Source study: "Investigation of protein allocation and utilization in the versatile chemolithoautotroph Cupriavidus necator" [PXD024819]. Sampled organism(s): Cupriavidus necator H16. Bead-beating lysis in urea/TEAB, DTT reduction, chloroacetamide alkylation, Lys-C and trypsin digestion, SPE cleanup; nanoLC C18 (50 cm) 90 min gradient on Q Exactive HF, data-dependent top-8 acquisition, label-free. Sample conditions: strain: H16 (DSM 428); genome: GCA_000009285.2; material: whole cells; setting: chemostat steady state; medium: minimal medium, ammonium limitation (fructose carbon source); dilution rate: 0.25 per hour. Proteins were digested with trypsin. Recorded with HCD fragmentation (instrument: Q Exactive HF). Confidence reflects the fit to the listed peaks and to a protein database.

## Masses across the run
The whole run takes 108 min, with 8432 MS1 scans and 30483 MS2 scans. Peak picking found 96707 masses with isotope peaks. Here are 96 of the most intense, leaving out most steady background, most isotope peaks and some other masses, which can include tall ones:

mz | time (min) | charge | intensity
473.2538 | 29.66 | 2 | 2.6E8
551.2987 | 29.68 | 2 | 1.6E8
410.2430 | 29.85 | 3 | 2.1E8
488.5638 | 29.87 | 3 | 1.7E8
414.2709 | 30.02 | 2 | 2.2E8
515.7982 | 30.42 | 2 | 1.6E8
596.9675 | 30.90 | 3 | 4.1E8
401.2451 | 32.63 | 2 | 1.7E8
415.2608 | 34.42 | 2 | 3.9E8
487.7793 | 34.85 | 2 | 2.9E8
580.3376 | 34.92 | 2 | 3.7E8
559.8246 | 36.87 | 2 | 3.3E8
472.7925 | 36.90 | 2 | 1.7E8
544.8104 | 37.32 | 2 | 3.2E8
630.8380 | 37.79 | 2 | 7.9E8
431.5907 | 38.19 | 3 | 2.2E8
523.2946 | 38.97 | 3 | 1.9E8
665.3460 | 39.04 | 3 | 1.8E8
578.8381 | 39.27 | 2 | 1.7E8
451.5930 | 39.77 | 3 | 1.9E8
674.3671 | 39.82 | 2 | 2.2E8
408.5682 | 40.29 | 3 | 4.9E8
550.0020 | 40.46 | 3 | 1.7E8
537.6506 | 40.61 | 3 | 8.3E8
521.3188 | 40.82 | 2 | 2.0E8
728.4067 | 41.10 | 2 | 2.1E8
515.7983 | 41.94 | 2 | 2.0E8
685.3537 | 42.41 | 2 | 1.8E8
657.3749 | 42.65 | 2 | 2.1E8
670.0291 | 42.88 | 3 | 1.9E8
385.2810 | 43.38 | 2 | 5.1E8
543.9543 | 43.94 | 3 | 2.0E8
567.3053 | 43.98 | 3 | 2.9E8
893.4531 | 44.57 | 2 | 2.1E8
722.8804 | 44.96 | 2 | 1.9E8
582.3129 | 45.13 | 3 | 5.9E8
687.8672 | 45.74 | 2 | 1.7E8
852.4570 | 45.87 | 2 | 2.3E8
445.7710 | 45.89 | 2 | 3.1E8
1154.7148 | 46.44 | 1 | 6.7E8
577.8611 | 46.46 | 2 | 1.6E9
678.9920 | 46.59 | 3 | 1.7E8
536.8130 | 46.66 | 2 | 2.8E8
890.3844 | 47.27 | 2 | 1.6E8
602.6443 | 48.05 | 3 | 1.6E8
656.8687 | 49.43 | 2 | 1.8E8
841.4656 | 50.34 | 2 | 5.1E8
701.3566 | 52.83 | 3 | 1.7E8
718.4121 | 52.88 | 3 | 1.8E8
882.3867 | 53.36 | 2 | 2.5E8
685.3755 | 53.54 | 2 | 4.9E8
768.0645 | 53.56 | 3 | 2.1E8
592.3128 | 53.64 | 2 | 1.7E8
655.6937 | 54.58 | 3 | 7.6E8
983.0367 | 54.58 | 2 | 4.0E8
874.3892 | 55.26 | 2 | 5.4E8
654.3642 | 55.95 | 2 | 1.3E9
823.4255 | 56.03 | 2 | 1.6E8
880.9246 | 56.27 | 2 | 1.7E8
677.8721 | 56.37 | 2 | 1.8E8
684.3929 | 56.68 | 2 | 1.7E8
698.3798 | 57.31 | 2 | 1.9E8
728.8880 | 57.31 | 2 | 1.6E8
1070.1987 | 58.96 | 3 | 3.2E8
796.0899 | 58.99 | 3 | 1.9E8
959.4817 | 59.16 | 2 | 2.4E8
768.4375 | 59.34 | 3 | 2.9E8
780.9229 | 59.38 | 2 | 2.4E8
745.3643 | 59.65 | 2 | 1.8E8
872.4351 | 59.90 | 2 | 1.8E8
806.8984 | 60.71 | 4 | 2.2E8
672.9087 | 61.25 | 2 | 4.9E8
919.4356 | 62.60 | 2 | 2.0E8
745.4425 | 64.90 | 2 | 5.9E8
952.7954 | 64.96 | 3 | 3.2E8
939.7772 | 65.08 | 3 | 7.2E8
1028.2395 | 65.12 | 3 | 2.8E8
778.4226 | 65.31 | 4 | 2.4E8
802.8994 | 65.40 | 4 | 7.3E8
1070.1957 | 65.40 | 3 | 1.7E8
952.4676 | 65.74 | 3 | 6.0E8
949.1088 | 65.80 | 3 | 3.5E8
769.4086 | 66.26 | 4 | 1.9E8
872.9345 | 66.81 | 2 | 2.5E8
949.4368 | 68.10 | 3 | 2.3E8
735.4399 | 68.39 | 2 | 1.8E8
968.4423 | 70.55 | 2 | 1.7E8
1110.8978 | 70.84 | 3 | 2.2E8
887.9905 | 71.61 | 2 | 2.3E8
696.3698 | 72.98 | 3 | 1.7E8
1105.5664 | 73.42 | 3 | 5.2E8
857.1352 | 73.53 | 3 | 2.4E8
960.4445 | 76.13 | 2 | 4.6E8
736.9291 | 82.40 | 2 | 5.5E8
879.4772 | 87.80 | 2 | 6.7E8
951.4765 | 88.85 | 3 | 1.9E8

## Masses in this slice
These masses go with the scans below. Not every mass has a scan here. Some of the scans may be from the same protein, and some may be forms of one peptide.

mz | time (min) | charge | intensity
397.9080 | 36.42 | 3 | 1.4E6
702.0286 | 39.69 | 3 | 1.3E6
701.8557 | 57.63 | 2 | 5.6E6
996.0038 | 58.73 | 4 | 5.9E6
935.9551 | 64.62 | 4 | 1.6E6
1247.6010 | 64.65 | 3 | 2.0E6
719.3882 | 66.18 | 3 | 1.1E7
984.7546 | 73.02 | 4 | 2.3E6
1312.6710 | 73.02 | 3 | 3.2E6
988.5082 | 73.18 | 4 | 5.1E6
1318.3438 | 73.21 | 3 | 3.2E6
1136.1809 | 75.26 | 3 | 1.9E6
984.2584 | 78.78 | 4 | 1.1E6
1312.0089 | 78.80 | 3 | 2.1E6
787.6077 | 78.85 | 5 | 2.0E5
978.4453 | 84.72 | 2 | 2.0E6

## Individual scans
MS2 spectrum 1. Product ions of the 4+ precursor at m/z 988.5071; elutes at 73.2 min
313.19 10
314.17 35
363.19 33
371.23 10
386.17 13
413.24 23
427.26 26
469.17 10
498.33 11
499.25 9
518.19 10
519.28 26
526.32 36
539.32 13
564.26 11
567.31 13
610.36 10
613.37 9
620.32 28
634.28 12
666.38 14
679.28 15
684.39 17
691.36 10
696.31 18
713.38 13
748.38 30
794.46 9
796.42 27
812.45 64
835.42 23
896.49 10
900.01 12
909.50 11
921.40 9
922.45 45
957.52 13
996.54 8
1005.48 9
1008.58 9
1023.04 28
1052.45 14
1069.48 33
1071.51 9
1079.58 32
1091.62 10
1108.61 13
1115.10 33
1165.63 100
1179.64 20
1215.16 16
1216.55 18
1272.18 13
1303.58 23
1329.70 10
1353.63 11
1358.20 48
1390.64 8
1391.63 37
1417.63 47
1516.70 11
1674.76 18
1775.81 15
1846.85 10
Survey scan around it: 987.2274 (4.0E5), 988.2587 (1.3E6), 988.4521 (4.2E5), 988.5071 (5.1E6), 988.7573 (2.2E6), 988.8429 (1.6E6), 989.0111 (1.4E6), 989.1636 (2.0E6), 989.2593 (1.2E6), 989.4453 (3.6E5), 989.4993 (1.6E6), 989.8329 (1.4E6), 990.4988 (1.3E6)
Peptide call: IAELVSAQPVTIQAADLAQALATGTVNSFM(+15.99)SSGATGVDTK picked at isotope +1 - probable, 95%
Fragment annotation:
  363.19 y3
  519.28 y5
  620.32 y6
  691.36 y7
  748.38 y8
  835.42 y9
  922.45 y10
  1069.48 y11
  1216.55 y12
  1303.58 y13
  1417.63 y14
  1516.70 y15
  1674.76 y17
  1775.81 y18
  1846.85 y19
  314.17 b3
  427.26 b4
  526.32 b5
  684.39 b7
  812.45 b8
  909.50 b9
  1008.58 b10
  1005.48 y11-CH4SO
  1052.45 y11-NH3
  1353.63 y14-CH4SO
  1071.51 y22-NH3(2+)
  666.38 b7-H2O
  1091.62 b11-H2O
  498.33 a5
  313.19 int. IQA
  371.23 int. LVSA
  386.17 int. QAAD
  413.24 int. AELV
  539.32 int. PVTIQ
  610.36 int. PVTIQA

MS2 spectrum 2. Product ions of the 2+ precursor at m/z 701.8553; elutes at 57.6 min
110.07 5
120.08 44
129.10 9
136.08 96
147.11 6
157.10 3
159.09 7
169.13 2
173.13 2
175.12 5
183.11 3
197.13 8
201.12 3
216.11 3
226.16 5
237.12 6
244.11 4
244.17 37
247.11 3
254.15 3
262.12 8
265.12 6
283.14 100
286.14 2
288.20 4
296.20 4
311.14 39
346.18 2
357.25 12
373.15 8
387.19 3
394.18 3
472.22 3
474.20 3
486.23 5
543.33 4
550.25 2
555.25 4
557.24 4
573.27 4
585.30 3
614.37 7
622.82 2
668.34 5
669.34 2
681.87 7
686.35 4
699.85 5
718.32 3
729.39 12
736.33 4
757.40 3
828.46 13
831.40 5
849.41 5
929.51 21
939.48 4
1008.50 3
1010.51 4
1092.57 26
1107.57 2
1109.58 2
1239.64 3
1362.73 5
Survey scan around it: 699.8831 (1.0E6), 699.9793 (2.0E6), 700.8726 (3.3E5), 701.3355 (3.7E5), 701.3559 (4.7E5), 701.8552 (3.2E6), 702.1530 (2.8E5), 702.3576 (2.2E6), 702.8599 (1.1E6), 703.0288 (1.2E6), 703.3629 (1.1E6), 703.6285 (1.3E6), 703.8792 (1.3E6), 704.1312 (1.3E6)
Peptide call: YFYTVDAWLPK - confident, 99%
Fragment annotation:
  147.11 y1
  244.17 y2
  357.25 y3
  543.33 y4
  614.37 y5
  729.39 y6
  828.46 y7
  929.51 y8
  1092.57 y9
  1239.64 y10
  311.14 b2
  474.20 b3
  129.10 y1-H2O
  226.16 y2-H2O
  557.24 b4-H2O
  283.14 a2
  173.13 int. TV-CO
  183.11 int. TV-H2O
  201.12 int. TV
  237.12 int. YT-CO
  247.11 int. YT-H2O
  265.12 int. YT
  286.14 int. VDA
  373.15 int. DAW
  387.19 int. TVDA
  472.22 int. VDAW
  486.23 int. DAWL
  120.08 imm. F
  136.08 imm. Y
  159.09 imm. W

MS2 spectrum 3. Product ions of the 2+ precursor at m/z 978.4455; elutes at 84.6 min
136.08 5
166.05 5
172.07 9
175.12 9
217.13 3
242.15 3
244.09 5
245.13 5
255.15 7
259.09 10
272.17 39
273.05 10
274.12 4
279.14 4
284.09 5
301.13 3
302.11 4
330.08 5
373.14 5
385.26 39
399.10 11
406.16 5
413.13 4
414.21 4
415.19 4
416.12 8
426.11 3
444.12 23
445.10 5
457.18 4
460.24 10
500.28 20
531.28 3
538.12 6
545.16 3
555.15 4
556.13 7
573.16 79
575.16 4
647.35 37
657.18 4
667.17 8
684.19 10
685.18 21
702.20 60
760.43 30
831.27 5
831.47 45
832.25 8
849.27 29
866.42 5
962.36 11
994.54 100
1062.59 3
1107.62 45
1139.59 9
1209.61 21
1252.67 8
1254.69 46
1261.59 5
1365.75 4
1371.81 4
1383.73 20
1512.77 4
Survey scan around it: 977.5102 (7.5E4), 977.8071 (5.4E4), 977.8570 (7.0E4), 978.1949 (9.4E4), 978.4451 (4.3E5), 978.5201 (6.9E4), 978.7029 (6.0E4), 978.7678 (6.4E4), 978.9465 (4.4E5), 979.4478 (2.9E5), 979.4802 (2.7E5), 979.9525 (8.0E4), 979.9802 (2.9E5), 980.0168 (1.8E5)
Peptide call: C(+39.99)EGNEEFIYALFDLPR - likely, 75%
Fragment annotation:
  175.12 y1
  272.17 y2
  385.26 y3
  500.28 y4
  647.35 y5
  760.43 y6
  831.47 y7
  994.54 y8
  1107.62 y9
  1254.69 y10
  1383.73 y11
  1512.77 y12
  273.05 b2
  330.08 b3
  444.12 b4
  573.16 b5
  702.20 b6
  849.27 b7
  962.36 b8
  255.15 y2-NH3
  426.11 b4-H2O
  555.15 b5-H2O
  556.13 b5-NH3
  684.19 b6-H2O
  685.18 b6-NH3
  832.25 b7-NH3
  416.12 a4
  545.16 a5
  172.07 int. GN
  244.09 int. NE
  259.09 int. EE
  373.14 int. NEE
  406.16 int. EEF
  136.08 imm. Y

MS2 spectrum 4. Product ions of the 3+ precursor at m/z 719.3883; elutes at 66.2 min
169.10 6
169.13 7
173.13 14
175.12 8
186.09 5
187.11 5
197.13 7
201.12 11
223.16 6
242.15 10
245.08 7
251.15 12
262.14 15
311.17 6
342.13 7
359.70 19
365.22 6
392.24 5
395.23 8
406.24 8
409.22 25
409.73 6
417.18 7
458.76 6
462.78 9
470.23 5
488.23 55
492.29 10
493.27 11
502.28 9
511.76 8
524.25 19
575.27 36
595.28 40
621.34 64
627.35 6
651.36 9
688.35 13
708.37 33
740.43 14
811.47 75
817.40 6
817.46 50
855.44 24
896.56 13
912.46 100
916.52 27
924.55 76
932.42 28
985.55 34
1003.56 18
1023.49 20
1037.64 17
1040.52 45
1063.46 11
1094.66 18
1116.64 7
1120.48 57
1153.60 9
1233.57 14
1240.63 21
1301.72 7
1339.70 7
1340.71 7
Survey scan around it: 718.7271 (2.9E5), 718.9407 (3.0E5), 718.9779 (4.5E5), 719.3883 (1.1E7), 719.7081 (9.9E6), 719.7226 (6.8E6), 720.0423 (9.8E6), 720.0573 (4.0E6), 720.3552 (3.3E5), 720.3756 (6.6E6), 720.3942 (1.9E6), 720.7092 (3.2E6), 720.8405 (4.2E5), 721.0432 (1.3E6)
Peptide call: HLLQEPVVSLQGFLADFSR - confident, 99%
Fragment annotation:
  175.12 y1
  409.22 y3
  524.25 y4
  595.28 y5
  708.37 y6
  855.44 y7
  912.46 y8
  1040.52 y9
  1153.60 y10
  1240.63 y11
  1339.70 y12
  251.15 b2
  492.29 b4
  621.34 b5
  311.17 b5(2+)
  359.70 b6(2+)
  817.46 b7
  916.52 b8
  458.76 b8(2+)
  1003.56 b9
  502.28 b9(2+)
  1116.64 b10
  1301.72 b12
  651.36 b12(2+)
  1023.49 y9-NH3
  511.76 y9-H2O(2+)
  985.55 b9-H2O
  493.27 b9-H2O(2+)
  223.16 a2
  169.10 int. VS-H2O
  169.13 int. PV-CO
  173.13 int. SL-CO
  186.09 int. QG
  187.11 int. VS
  197.13 int. PV
  201.12 int. SL
  242.15 int. LQ
  1340.71 y12 M+1
Further peaks fit a co-eluting peptide: ELRDIIAILGMDELSPEDK (3+), giving y2 262.14, y4 488.23, y5 575.27, b5 627.35, y6 688.35, b6 740.43, b7 811.47, y7 817.40, b8 924.55, y8 932.42, b9 1037.64, y9 1063.46, b10 1094.66, y10 1120.48, y11 1233.57

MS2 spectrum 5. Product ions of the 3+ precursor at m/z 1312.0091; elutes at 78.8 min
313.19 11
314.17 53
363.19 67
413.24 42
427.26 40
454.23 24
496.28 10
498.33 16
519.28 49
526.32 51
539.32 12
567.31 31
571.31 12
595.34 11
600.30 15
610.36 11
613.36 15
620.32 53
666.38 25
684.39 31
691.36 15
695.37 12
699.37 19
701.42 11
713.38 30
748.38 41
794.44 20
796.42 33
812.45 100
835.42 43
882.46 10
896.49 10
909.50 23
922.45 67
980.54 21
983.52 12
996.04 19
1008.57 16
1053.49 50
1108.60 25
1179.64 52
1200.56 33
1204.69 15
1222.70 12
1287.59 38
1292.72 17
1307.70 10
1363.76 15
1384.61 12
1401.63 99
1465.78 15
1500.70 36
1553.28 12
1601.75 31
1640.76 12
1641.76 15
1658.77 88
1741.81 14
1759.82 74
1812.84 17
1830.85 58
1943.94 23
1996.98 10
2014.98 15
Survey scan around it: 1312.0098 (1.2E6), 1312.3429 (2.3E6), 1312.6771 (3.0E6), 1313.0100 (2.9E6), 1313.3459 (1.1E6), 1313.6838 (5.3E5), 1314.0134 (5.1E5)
Peptide call: IAELVSAQPVTIQAADLAQALATGTVNSFMSSGATGVDTK - confident, 99%
Fragment annotation:
  363.19 y3
  519.28 y5
  620.32 y6
  691.36 y7
  748.38 y8
  835.42 y9
  922.45 y10
  1053.49 y11
  1200.56 y12
  1287.59 y13
  1401.63 y14
  1500.70 y15
  1601.75 y16
  1658.77 y17
  1759.82 y18
  1830.85 y19
  1943.94 y20
  2014.98 y21
  314.17 b3
  427.26 b4
  526.32 b5
  613.36 b6
  684.39 b7
  812.45 b8
  909.50 b9
  1008.57 b10
  1222.70 b12
  1384.61 y14-NH3
  1640.76 y17-H2O
  1641.76 y17-NH3
  1741.81 y18-H2O
  1812.84 y19-H2O
  1996.98 y21-H2O
  1553.28 y32-NH3(2+)
  595.34 b6-H2O
  666.38 b7-H2O
  794.44 b8-H2O
  1204.69 b12-H2O
  498.33 a5
  313.19 int. IQA
  413.24 int. AELV
  539.32 int. PVTIQ
  610.36 int. PVTIQA

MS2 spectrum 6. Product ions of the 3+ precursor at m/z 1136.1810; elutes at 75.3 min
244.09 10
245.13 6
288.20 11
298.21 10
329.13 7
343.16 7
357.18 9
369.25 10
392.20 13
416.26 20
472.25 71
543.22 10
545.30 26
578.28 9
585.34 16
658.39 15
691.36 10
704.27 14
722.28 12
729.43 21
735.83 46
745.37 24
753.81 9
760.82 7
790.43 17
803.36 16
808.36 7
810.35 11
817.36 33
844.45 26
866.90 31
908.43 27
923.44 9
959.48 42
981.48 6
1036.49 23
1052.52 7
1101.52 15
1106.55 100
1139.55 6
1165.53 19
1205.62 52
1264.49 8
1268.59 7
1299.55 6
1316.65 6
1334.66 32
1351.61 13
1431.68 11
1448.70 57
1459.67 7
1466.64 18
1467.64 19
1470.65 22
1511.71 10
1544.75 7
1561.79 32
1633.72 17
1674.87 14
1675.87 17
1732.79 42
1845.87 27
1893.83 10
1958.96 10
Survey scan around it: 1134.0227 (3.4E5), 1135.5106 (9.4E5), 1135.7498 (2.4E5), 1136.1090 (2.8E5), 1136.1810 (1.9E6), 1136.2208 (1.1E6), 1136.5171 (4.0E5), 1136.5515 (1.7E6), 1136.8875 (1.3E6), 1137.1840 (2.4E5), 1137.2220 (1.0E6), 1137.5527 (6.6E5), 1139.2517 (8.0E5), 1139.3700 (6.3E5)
Peptide call: LVPFFWPGN(+0.98)GMYTPAC(+57.02)VDWEQYC(+57.02)LPAER picked at isotope +2 - probable, 90%
Fragment annotation:
  472.25 y4
  585.34 y5
  745.37 y6
  908.43 y7
  1036.49 y8
  1165.53 y9
  1351.61 y10
  1466.64 y11
  1893.83 y15
  790.43 b6
  1511.71 b13
  1299.55 y22-NH3(2+)
  329.13 int. PAC(+57.02)
  392.20 int. PFF
  543.22 int. PAC(+57.02)VD
  578.28 int. PFFW
  1467.64 y11 M+1

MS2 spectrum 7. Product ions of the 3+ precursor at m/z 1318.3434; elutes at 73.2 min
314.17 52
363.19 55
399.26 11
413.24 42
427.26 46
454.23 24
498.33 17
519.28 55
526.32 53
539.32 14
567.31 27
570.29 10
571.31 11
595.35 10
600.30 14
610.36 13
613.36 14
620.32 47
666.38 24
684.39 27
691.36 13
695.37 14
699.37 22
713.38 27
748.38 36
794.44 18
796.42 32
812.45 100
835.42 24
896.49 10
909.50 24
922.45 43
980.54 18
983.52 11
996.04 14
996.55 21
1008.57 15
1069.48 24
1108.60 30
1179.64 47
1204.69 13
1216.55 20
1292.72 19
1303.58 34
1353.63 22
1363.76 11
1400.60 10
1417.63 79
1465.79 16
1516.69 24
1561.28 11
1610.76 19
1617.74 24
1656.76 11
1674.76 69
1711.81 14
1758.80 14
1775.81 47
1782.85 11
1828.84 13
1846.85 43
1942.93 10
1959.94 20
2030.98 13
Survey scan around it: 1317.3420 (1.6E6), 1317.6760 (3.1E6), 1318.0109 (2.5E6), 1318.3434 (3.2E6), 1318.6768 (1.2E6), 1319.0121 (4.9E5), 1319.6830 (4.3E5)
Peptide call: IAELVSAQPVTIQAADLAQALATGTVNSFM(+15.99)SSGATGVDTK picked at isotope +3 - confident, 99%
Fragment annotation:
  363.19 y3
  519.28 y5
  620.32 y6
  691.36 y7
  748.38 y8
  835.42 y9
  922.45 y10
  1069.48 y11
  1216.55 y12
  1303.58 y13
  1417.63 y14
  1516.69 y15
  1617.74 y16
  1674.76 y17
  1775.81 y18
  1846.85 y19
  1959.94 y20
  2030.98 y21
  314.17 b3
  427.26 b4
  526.32 b5
  613.36 b6
  684.39 b7
  812.45 b8
  909.50 b9
  1008.57 b10
  1353.63 y14-CH4SO
  1400.60 y14-NH3
  1610.76 y17-CH4SO
  1656.76 y17-H2O
  1711.81 y18-CH4SO
  1782.85 y19-CH4SO
  1828.84 y19-H2O
  1561.28 y32-NH3(2+)
  595.35 b6-H2O
  666.38 b7-H2O
  794.44 b8-H2O
  1204.69 b12-H2O
  399.26 a4
  498.33 a5
  413.24 int. AELV
  539.32 int. PVTIQ
  610.36 int. PVTIQA

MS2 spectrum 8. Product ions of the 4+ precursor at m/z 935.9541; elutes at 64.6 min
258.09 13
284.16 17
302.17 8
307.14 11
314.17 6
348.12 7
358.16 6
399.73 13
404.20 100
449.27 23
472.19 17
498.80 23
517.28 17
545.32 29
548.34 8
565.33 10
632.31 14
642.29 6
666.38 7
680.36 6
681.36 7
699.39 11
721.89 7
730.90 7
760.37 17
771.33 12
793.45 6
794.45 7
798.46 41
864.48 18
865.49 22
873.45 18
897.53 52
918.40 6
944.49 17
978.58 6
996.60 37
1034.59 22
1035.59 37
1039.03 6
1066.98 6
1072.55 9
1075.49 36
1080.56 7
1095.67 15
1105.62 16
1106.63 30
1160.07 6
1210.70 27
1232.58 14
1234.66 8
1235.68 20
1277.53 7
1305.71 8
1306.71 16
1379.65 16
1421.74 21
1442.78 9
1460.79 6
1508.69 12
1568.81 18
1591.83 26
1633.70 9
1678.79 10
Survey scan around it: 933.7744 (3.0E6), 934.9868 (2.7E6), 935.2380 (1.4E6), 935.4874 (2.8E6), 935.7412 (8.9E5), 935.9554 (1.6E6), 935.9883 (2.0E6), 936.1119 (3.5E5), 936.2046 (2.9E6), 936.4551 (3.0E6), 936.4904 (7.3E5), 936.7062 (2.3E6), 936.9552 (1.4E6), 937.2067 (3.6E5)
Peptide call: RFLQPGVVVVDYSMPQMDGLEFC(+57.02)QALQDLPC(+57.02)K - confident, 99%
Fragment annotation:
  307.14 y2
  404.20 y3
  517.28 y4
  632.31 y5
  760.37 y6
  873.45 y7
  944.49 y8
  1072.55 y9
  1232.58 y10
  1379.65 y11
  1508.69 y12
  1678.79 y14
  1075.49 y18(2+)
  545.32 b4
  699.39 b6
  798.46 b7
  399.73 b7(2+)
  897.53 b8
  449.27 b8(2+)
  996.60 b9
  498.80 b9(2+)
  1095.67 b10
  548.34 b10(2+)
  1210.70 b11
  1460.79 b13
  730.90 b13(2+)
  1591.83 b14
  1066.98 y18-NH3(2+)
  1442.78 b13-H2O
  721.89 b13-H2O(2+)
  258.09 int. PC(+57.02)
  314.17 int. VVD
  472.19 int. PQMD
  642.29 int. PQMDGL
Further peaks fit a co-eluting peptide: TSIFDAEAGIALDGTFIK (2+), giving b3 302.17, y5 565.33, y6 680.36, y7 793.45, y8 864.48, y10 1034.59, y11 1105.62, y12 1234.66, y13 1305.71

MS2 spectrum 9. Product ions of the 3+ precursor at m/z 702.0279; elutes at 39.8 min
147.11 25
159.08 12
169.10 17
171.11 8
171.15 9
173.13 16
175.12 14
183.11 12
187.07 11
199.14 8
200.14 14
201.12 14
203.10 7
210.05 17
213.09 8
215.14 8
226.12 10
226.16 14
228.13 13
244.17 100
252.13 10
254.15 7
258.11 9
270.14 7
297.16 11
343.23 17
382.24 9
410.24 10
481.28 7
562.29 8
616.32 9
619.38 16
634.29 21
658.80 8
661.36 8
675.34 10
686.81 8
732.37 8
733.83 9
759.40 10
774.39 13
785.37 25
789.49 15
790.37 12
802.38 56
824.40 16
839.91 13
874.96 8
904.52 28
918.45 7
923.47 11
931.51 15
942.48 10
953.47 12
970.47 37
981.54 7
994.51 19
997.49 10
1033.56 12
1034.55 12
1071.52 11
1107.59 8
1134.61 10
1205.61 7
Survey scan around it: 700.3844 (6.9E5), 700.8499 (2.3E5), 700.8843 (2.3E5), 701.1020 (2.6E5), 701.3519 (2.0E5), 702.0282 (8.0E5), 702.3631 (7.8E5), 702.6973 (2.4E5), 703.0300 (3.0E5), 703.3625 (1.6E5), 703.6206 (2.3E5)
Peptide call: ADYQRPAPATEDGLYLVPK - confident, 99%
Fragment annotation:
  147.11 y1
  244.17 y2
  343.23 y3
  619.38 y5
  789.49 y7
  904.52 y8
  1033.56 y9
  1134.61 y10
  187.07 b2
  634.29 b5
  802.38 b7
  970.47 b9
  1071.52 b10
  686.81 b13(2+)
  226.16 y2-H2O
  785.37 b7-NH3
  159.08 a2
  774.39 a7
  942.48 a9
  169.10 int. PA
  171.11 int. GL
  252.13 int. PAT-H2O
  270.14 int. PAT

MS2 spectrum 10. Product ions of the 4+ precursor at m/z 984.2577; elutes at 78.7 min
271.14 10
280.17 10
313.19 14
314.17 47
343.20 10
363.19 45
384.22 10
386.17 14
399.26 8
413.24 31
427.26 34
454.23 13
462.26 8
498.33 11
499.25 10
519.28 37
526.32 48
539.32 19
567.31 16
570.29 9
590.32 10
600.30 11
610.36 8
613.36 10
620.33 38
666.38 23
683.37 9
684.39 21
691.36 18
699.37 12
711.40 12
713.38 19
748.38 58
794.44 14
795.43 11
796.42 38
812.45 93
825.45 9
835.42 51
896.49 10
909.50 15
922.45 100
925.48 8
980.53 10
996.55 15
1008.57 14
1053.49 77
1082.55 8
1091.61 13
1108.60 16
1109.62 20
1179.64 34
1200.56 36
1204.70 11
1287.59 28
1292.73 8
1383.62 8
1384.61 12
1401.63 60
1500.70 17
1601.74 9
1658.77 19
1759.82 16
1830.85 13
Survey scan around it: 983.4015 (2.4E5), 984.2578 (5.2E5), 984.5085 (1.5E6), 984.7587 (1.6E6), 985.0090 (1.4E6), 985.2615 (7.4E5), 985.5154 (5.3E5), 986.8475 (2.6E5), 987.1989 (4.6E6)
The same neutral mass as scan 5, in a different charge state and at about the same time. Shared peaks include scan 5's y12, y13, y14, y15, y16, y17, y18 and y19.
Peptide call: IAELVSAQPVTIQAADLAQALATGTVNSFMSSGATGVDTK - confident, 99%
Fragment annotation:
  363.19 y3
  462.26 y4
  519.28 y5
  620.33 y6
  691.36 y7
  748.38 y8
  835.42 y9
  922.45 y10
  1053.49 y11
  1200.56 y12
  1287.59 y13
  1401.63 y14
  1500.70 y15
  1601.74 y16
  1658.77 y17
  1759.82 y18
  1830.85 y19
  314.17 b3
  427.26 b4
  526.32 b5
  613.36 b6
  684.39 b7
  812.45 b8
  909.50 b9
  1008.57 b10
  1109.62 b11
  1383.62 y14-H2O
  1384.61 y14-NH3
  666.38 b7-H2O
  794.44 b8-H2O
  1091.61 b11-H2O
  1204.70 b12-H2O
  399.26 a4
  498.33 a5
  271.14 int. QAA
  313.19 int. IQA
  343.20 int. TIQ
  384.22 int. IQAA
  386.17 int. QAAD
  413.24 int. AELV
  539.32 int. PVTIQ
  610.36 int. PVTIQA

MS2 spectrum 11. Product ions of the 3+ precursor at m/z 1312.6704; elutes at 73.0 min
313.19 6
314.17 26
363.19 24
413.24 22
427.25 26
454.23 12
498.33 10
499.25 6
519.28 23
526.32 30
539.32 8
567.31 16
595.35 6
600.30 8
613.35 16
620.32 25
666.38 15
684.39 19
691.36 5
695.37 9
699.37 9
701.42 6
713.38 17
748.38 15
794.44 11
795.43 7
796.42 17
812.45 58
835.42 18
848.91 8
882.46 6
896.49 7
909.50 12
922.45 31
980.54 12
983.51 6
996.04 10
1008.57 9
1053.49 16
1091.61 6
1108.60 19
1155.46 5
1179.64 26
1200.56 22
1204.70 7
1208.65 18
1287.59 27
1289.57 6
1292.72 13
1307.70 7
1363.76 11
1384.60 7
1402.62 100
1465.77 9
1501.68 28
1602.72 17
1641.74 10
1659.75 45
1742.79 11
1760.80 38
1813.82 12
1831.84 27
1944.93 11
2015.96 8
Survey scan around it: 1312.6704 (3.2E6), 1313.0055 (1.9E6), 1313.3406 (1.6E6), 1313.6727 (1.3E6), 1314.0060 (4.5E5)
Peptide call: IAELVSAQPVTIQAADLAQALATGTVN(+0.98)SFMSSGATGVDTK picked at isotope +1 - probable, 90%
Fragment annotation:
  363.19 y3
  519.28 y5
  620.32 y6
  691.36 y7
  748.38 y8
  835.42 y9
  922.45 y10
  1053.49 y11
  1200.56 y12
  1287.59 y13
  1402.62 y14
  1501.68 y15
  1602.72 y16
  1659.75 y17
  1760.80 y18
  1831.84 y19
  1944.93 y20
  2015.96 y21
  314.17 b3
  427.25 b4
  526.32 b5
  684.39 b7
  812.45 b8
  909.50 b9
  1008.57 b10
  1384.60 y14-H2O
  1641.74 y17-H2O
  1742.79 y18-H2O
  1813.82 y19-H2O
  595.35 b6-H2O
  666.38 b7-H2O
  794.44 b8-H2O
  1091.61 b11-H2O
  1204.70 b12-H2O
  498.33 a5
  313.19 int. IQA
  413.24 int. AELV
  539.32 int. PVTIQ

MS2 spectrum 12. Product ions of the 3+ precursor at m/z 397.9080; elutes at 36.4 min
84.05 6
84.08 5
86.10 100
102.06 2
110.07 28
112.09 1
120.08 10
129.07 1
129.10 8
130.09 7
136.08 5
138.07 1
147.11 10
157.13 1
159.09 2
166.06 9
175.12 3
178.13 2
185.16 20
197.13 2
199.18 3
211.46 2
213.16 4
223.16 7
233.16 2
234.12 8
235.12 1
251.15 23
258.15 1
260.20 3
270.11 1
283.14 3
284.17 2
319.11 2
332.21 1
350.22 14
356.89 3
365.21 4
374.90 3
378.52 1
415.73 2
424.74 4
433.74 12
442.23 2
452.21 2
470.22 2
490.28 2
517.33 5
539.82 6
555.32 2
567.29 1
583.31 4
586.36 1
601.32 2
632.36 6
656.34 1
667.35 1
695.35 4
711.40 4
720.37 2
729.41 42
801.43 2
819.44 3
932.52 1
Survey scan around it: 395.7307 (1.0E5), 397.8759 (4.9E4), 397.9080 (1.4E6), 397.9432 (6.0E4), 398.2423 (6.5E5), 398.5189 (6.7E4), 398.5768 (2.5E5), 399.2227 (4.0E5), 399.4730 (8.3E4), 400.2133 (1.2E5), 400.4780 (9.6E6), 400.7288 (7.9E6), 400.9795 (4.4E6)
Peptide call: IVLHPN(+0.98)GSLLK - confident, 99%
Fragment annotation:
  147.11 y1
  260.20 y2
  517.33 y5
  632.36 y6
  729.41 y7
  365.21 y7(2+)
  433.74 y8(2+)
  490.28 y9(2+)
  539.82 y10(2+)
  213.16 b2
  819.44 b8
  932.52 b9
  129.10 y1-H2O
  130.09 y1-NH3
  711.40 y7-H2O
  424.74 y8-H2O(2+)
  801.43 b8-H2O
  185.16 a2
  223.16 int. LH-CO
  235.12 int. HP
  251.15 int. LH
  258.15 int. GSL
  270.11 int. PN(+0.98)G
  350.22 int. VLH
  470.22 int. PN(+0.98)GSL
  583.31 int. PN(+0.98)GSLL
  84.08 imm. K-NH3
  86.10 imm. L/I
  110.07 imm. H

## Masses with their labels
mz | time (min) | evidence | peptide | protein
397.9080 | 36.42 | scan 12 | IVLHPN(+0.98)GSLLK | C4-dicarboxylate ABC transporter substrate-binding protein (Q0KBI1)
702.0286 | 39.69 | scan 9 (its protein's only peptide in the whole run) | ADYQRPAPATEDGLYLVPK | gatC (rests on one peptide)
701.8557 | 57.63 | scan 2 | YFYTVDAWLPK | C4-dicarboxylate ABC transporter substrate-binding protein (Q0KBI1)
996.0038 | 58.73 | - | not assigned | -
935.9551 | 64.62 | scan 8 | RFLQPGVVVVDYSMPQMDGLEFC(+57.02)QALQDLPC(+57.02)K | Response regulator containing an atypical phosphorylation pocket (Q0K714)
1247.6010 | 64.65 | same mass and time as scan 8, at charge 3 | RFLQPGVVVVDYSMPQMDGLEFC(+57.02)QALQDLPC(+57.02)K | Response regulator containing an atypical phosphorylation pocket (Q0K714)
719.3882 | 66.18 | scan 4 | HLLQEPVVSLQGFLADFSR | Response regulator containing an atypical phosphorylation pocket (Q0K714)
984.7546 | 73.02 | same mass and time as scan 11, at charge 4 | IAELVSAQPVTIQAADLAQALATGTVN(+0.98)SFMSSGATGVDTK picked at isotope +1 | C4-dicarboxylate ABC transporter substrate-binding protein (Q0KBI1)
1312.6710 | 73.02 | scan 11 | IAELVSAQPVTIQAADLAQALATGTVN(+0.98)SFMSSGATGVDTK picked at isotope +1 | C4-dicarboxylate ABC transporter substrate-binding protein (Q0KBI1)
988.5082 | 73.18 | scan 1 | IAELVSAQPVTIQAADLAQALATGTVNSFM(+15.99)SSGATGVDTK picked at isotope +1 | C4-dicarboxylate ABC transporter substrate-binding protein (Q0KBI1)
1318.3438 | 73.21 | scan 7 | IAELVSAQPVTIQAADLAQALATGTVNSFM(+15.99)SSGATGVDTK picked at isotope +3 | C4-dicarboxylate ABC transporter substrate-binding protein (Q0KBI1)
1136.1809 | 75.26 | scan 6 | LVPFFWPGN(+0.98)GMYTPAC(+57.02)VDWEQYC(+57.02)LPAER picked at isotope +2 | Response regulator containing an atypical phosphorylation pocket (Q0K714)
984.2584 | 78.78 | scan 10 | IAELVSAQPVTIQAADLAQALATGTVNSFMSSGATGVDTK | C4-dicarboxylate ABC transporter substrate-binding protein (Q0KBI1)
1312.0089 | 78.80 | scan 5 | IAELVSAQPVTIQAADLAQALATGTVNSFMSSGATGVDTK | C4-dicarboxylate ABC transporter substrate-binding protein (Q0KBI1)
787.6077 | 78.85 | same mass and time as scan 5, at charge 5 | IAELVSAQPVTIQAADLAQALATGTVNSFMSSGATGVDTK | C4-dicarboxylate ABC transporter substrate-binding protein (Q0KBI1)
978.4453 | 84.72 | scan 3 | C(+39.99)EGNEEFIYALFDLPR (uncertain) | Response regulator containing an atypical phosphorylation pocket (Q0K714), if the peptide is right

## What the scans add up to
- Scans 1, 2, 5, 7, 10, 11 and 12: 3 peptides of C4-dicarboxylate ABC transporter substrate-binding protein (H16_A1508, Q0KBI1). These scans cover residues 57-67, 172-211 and 218-228 of its 321 residues.
- Scans 4, 6 and 8: 3 peptides of Response regulator containing an atypical phosphorylation pocket (H16_A3132, Q0K714). These scans cover residues 101-132, 275-302 and 319-337 of its 348 residues. Scan 3 may belong here too.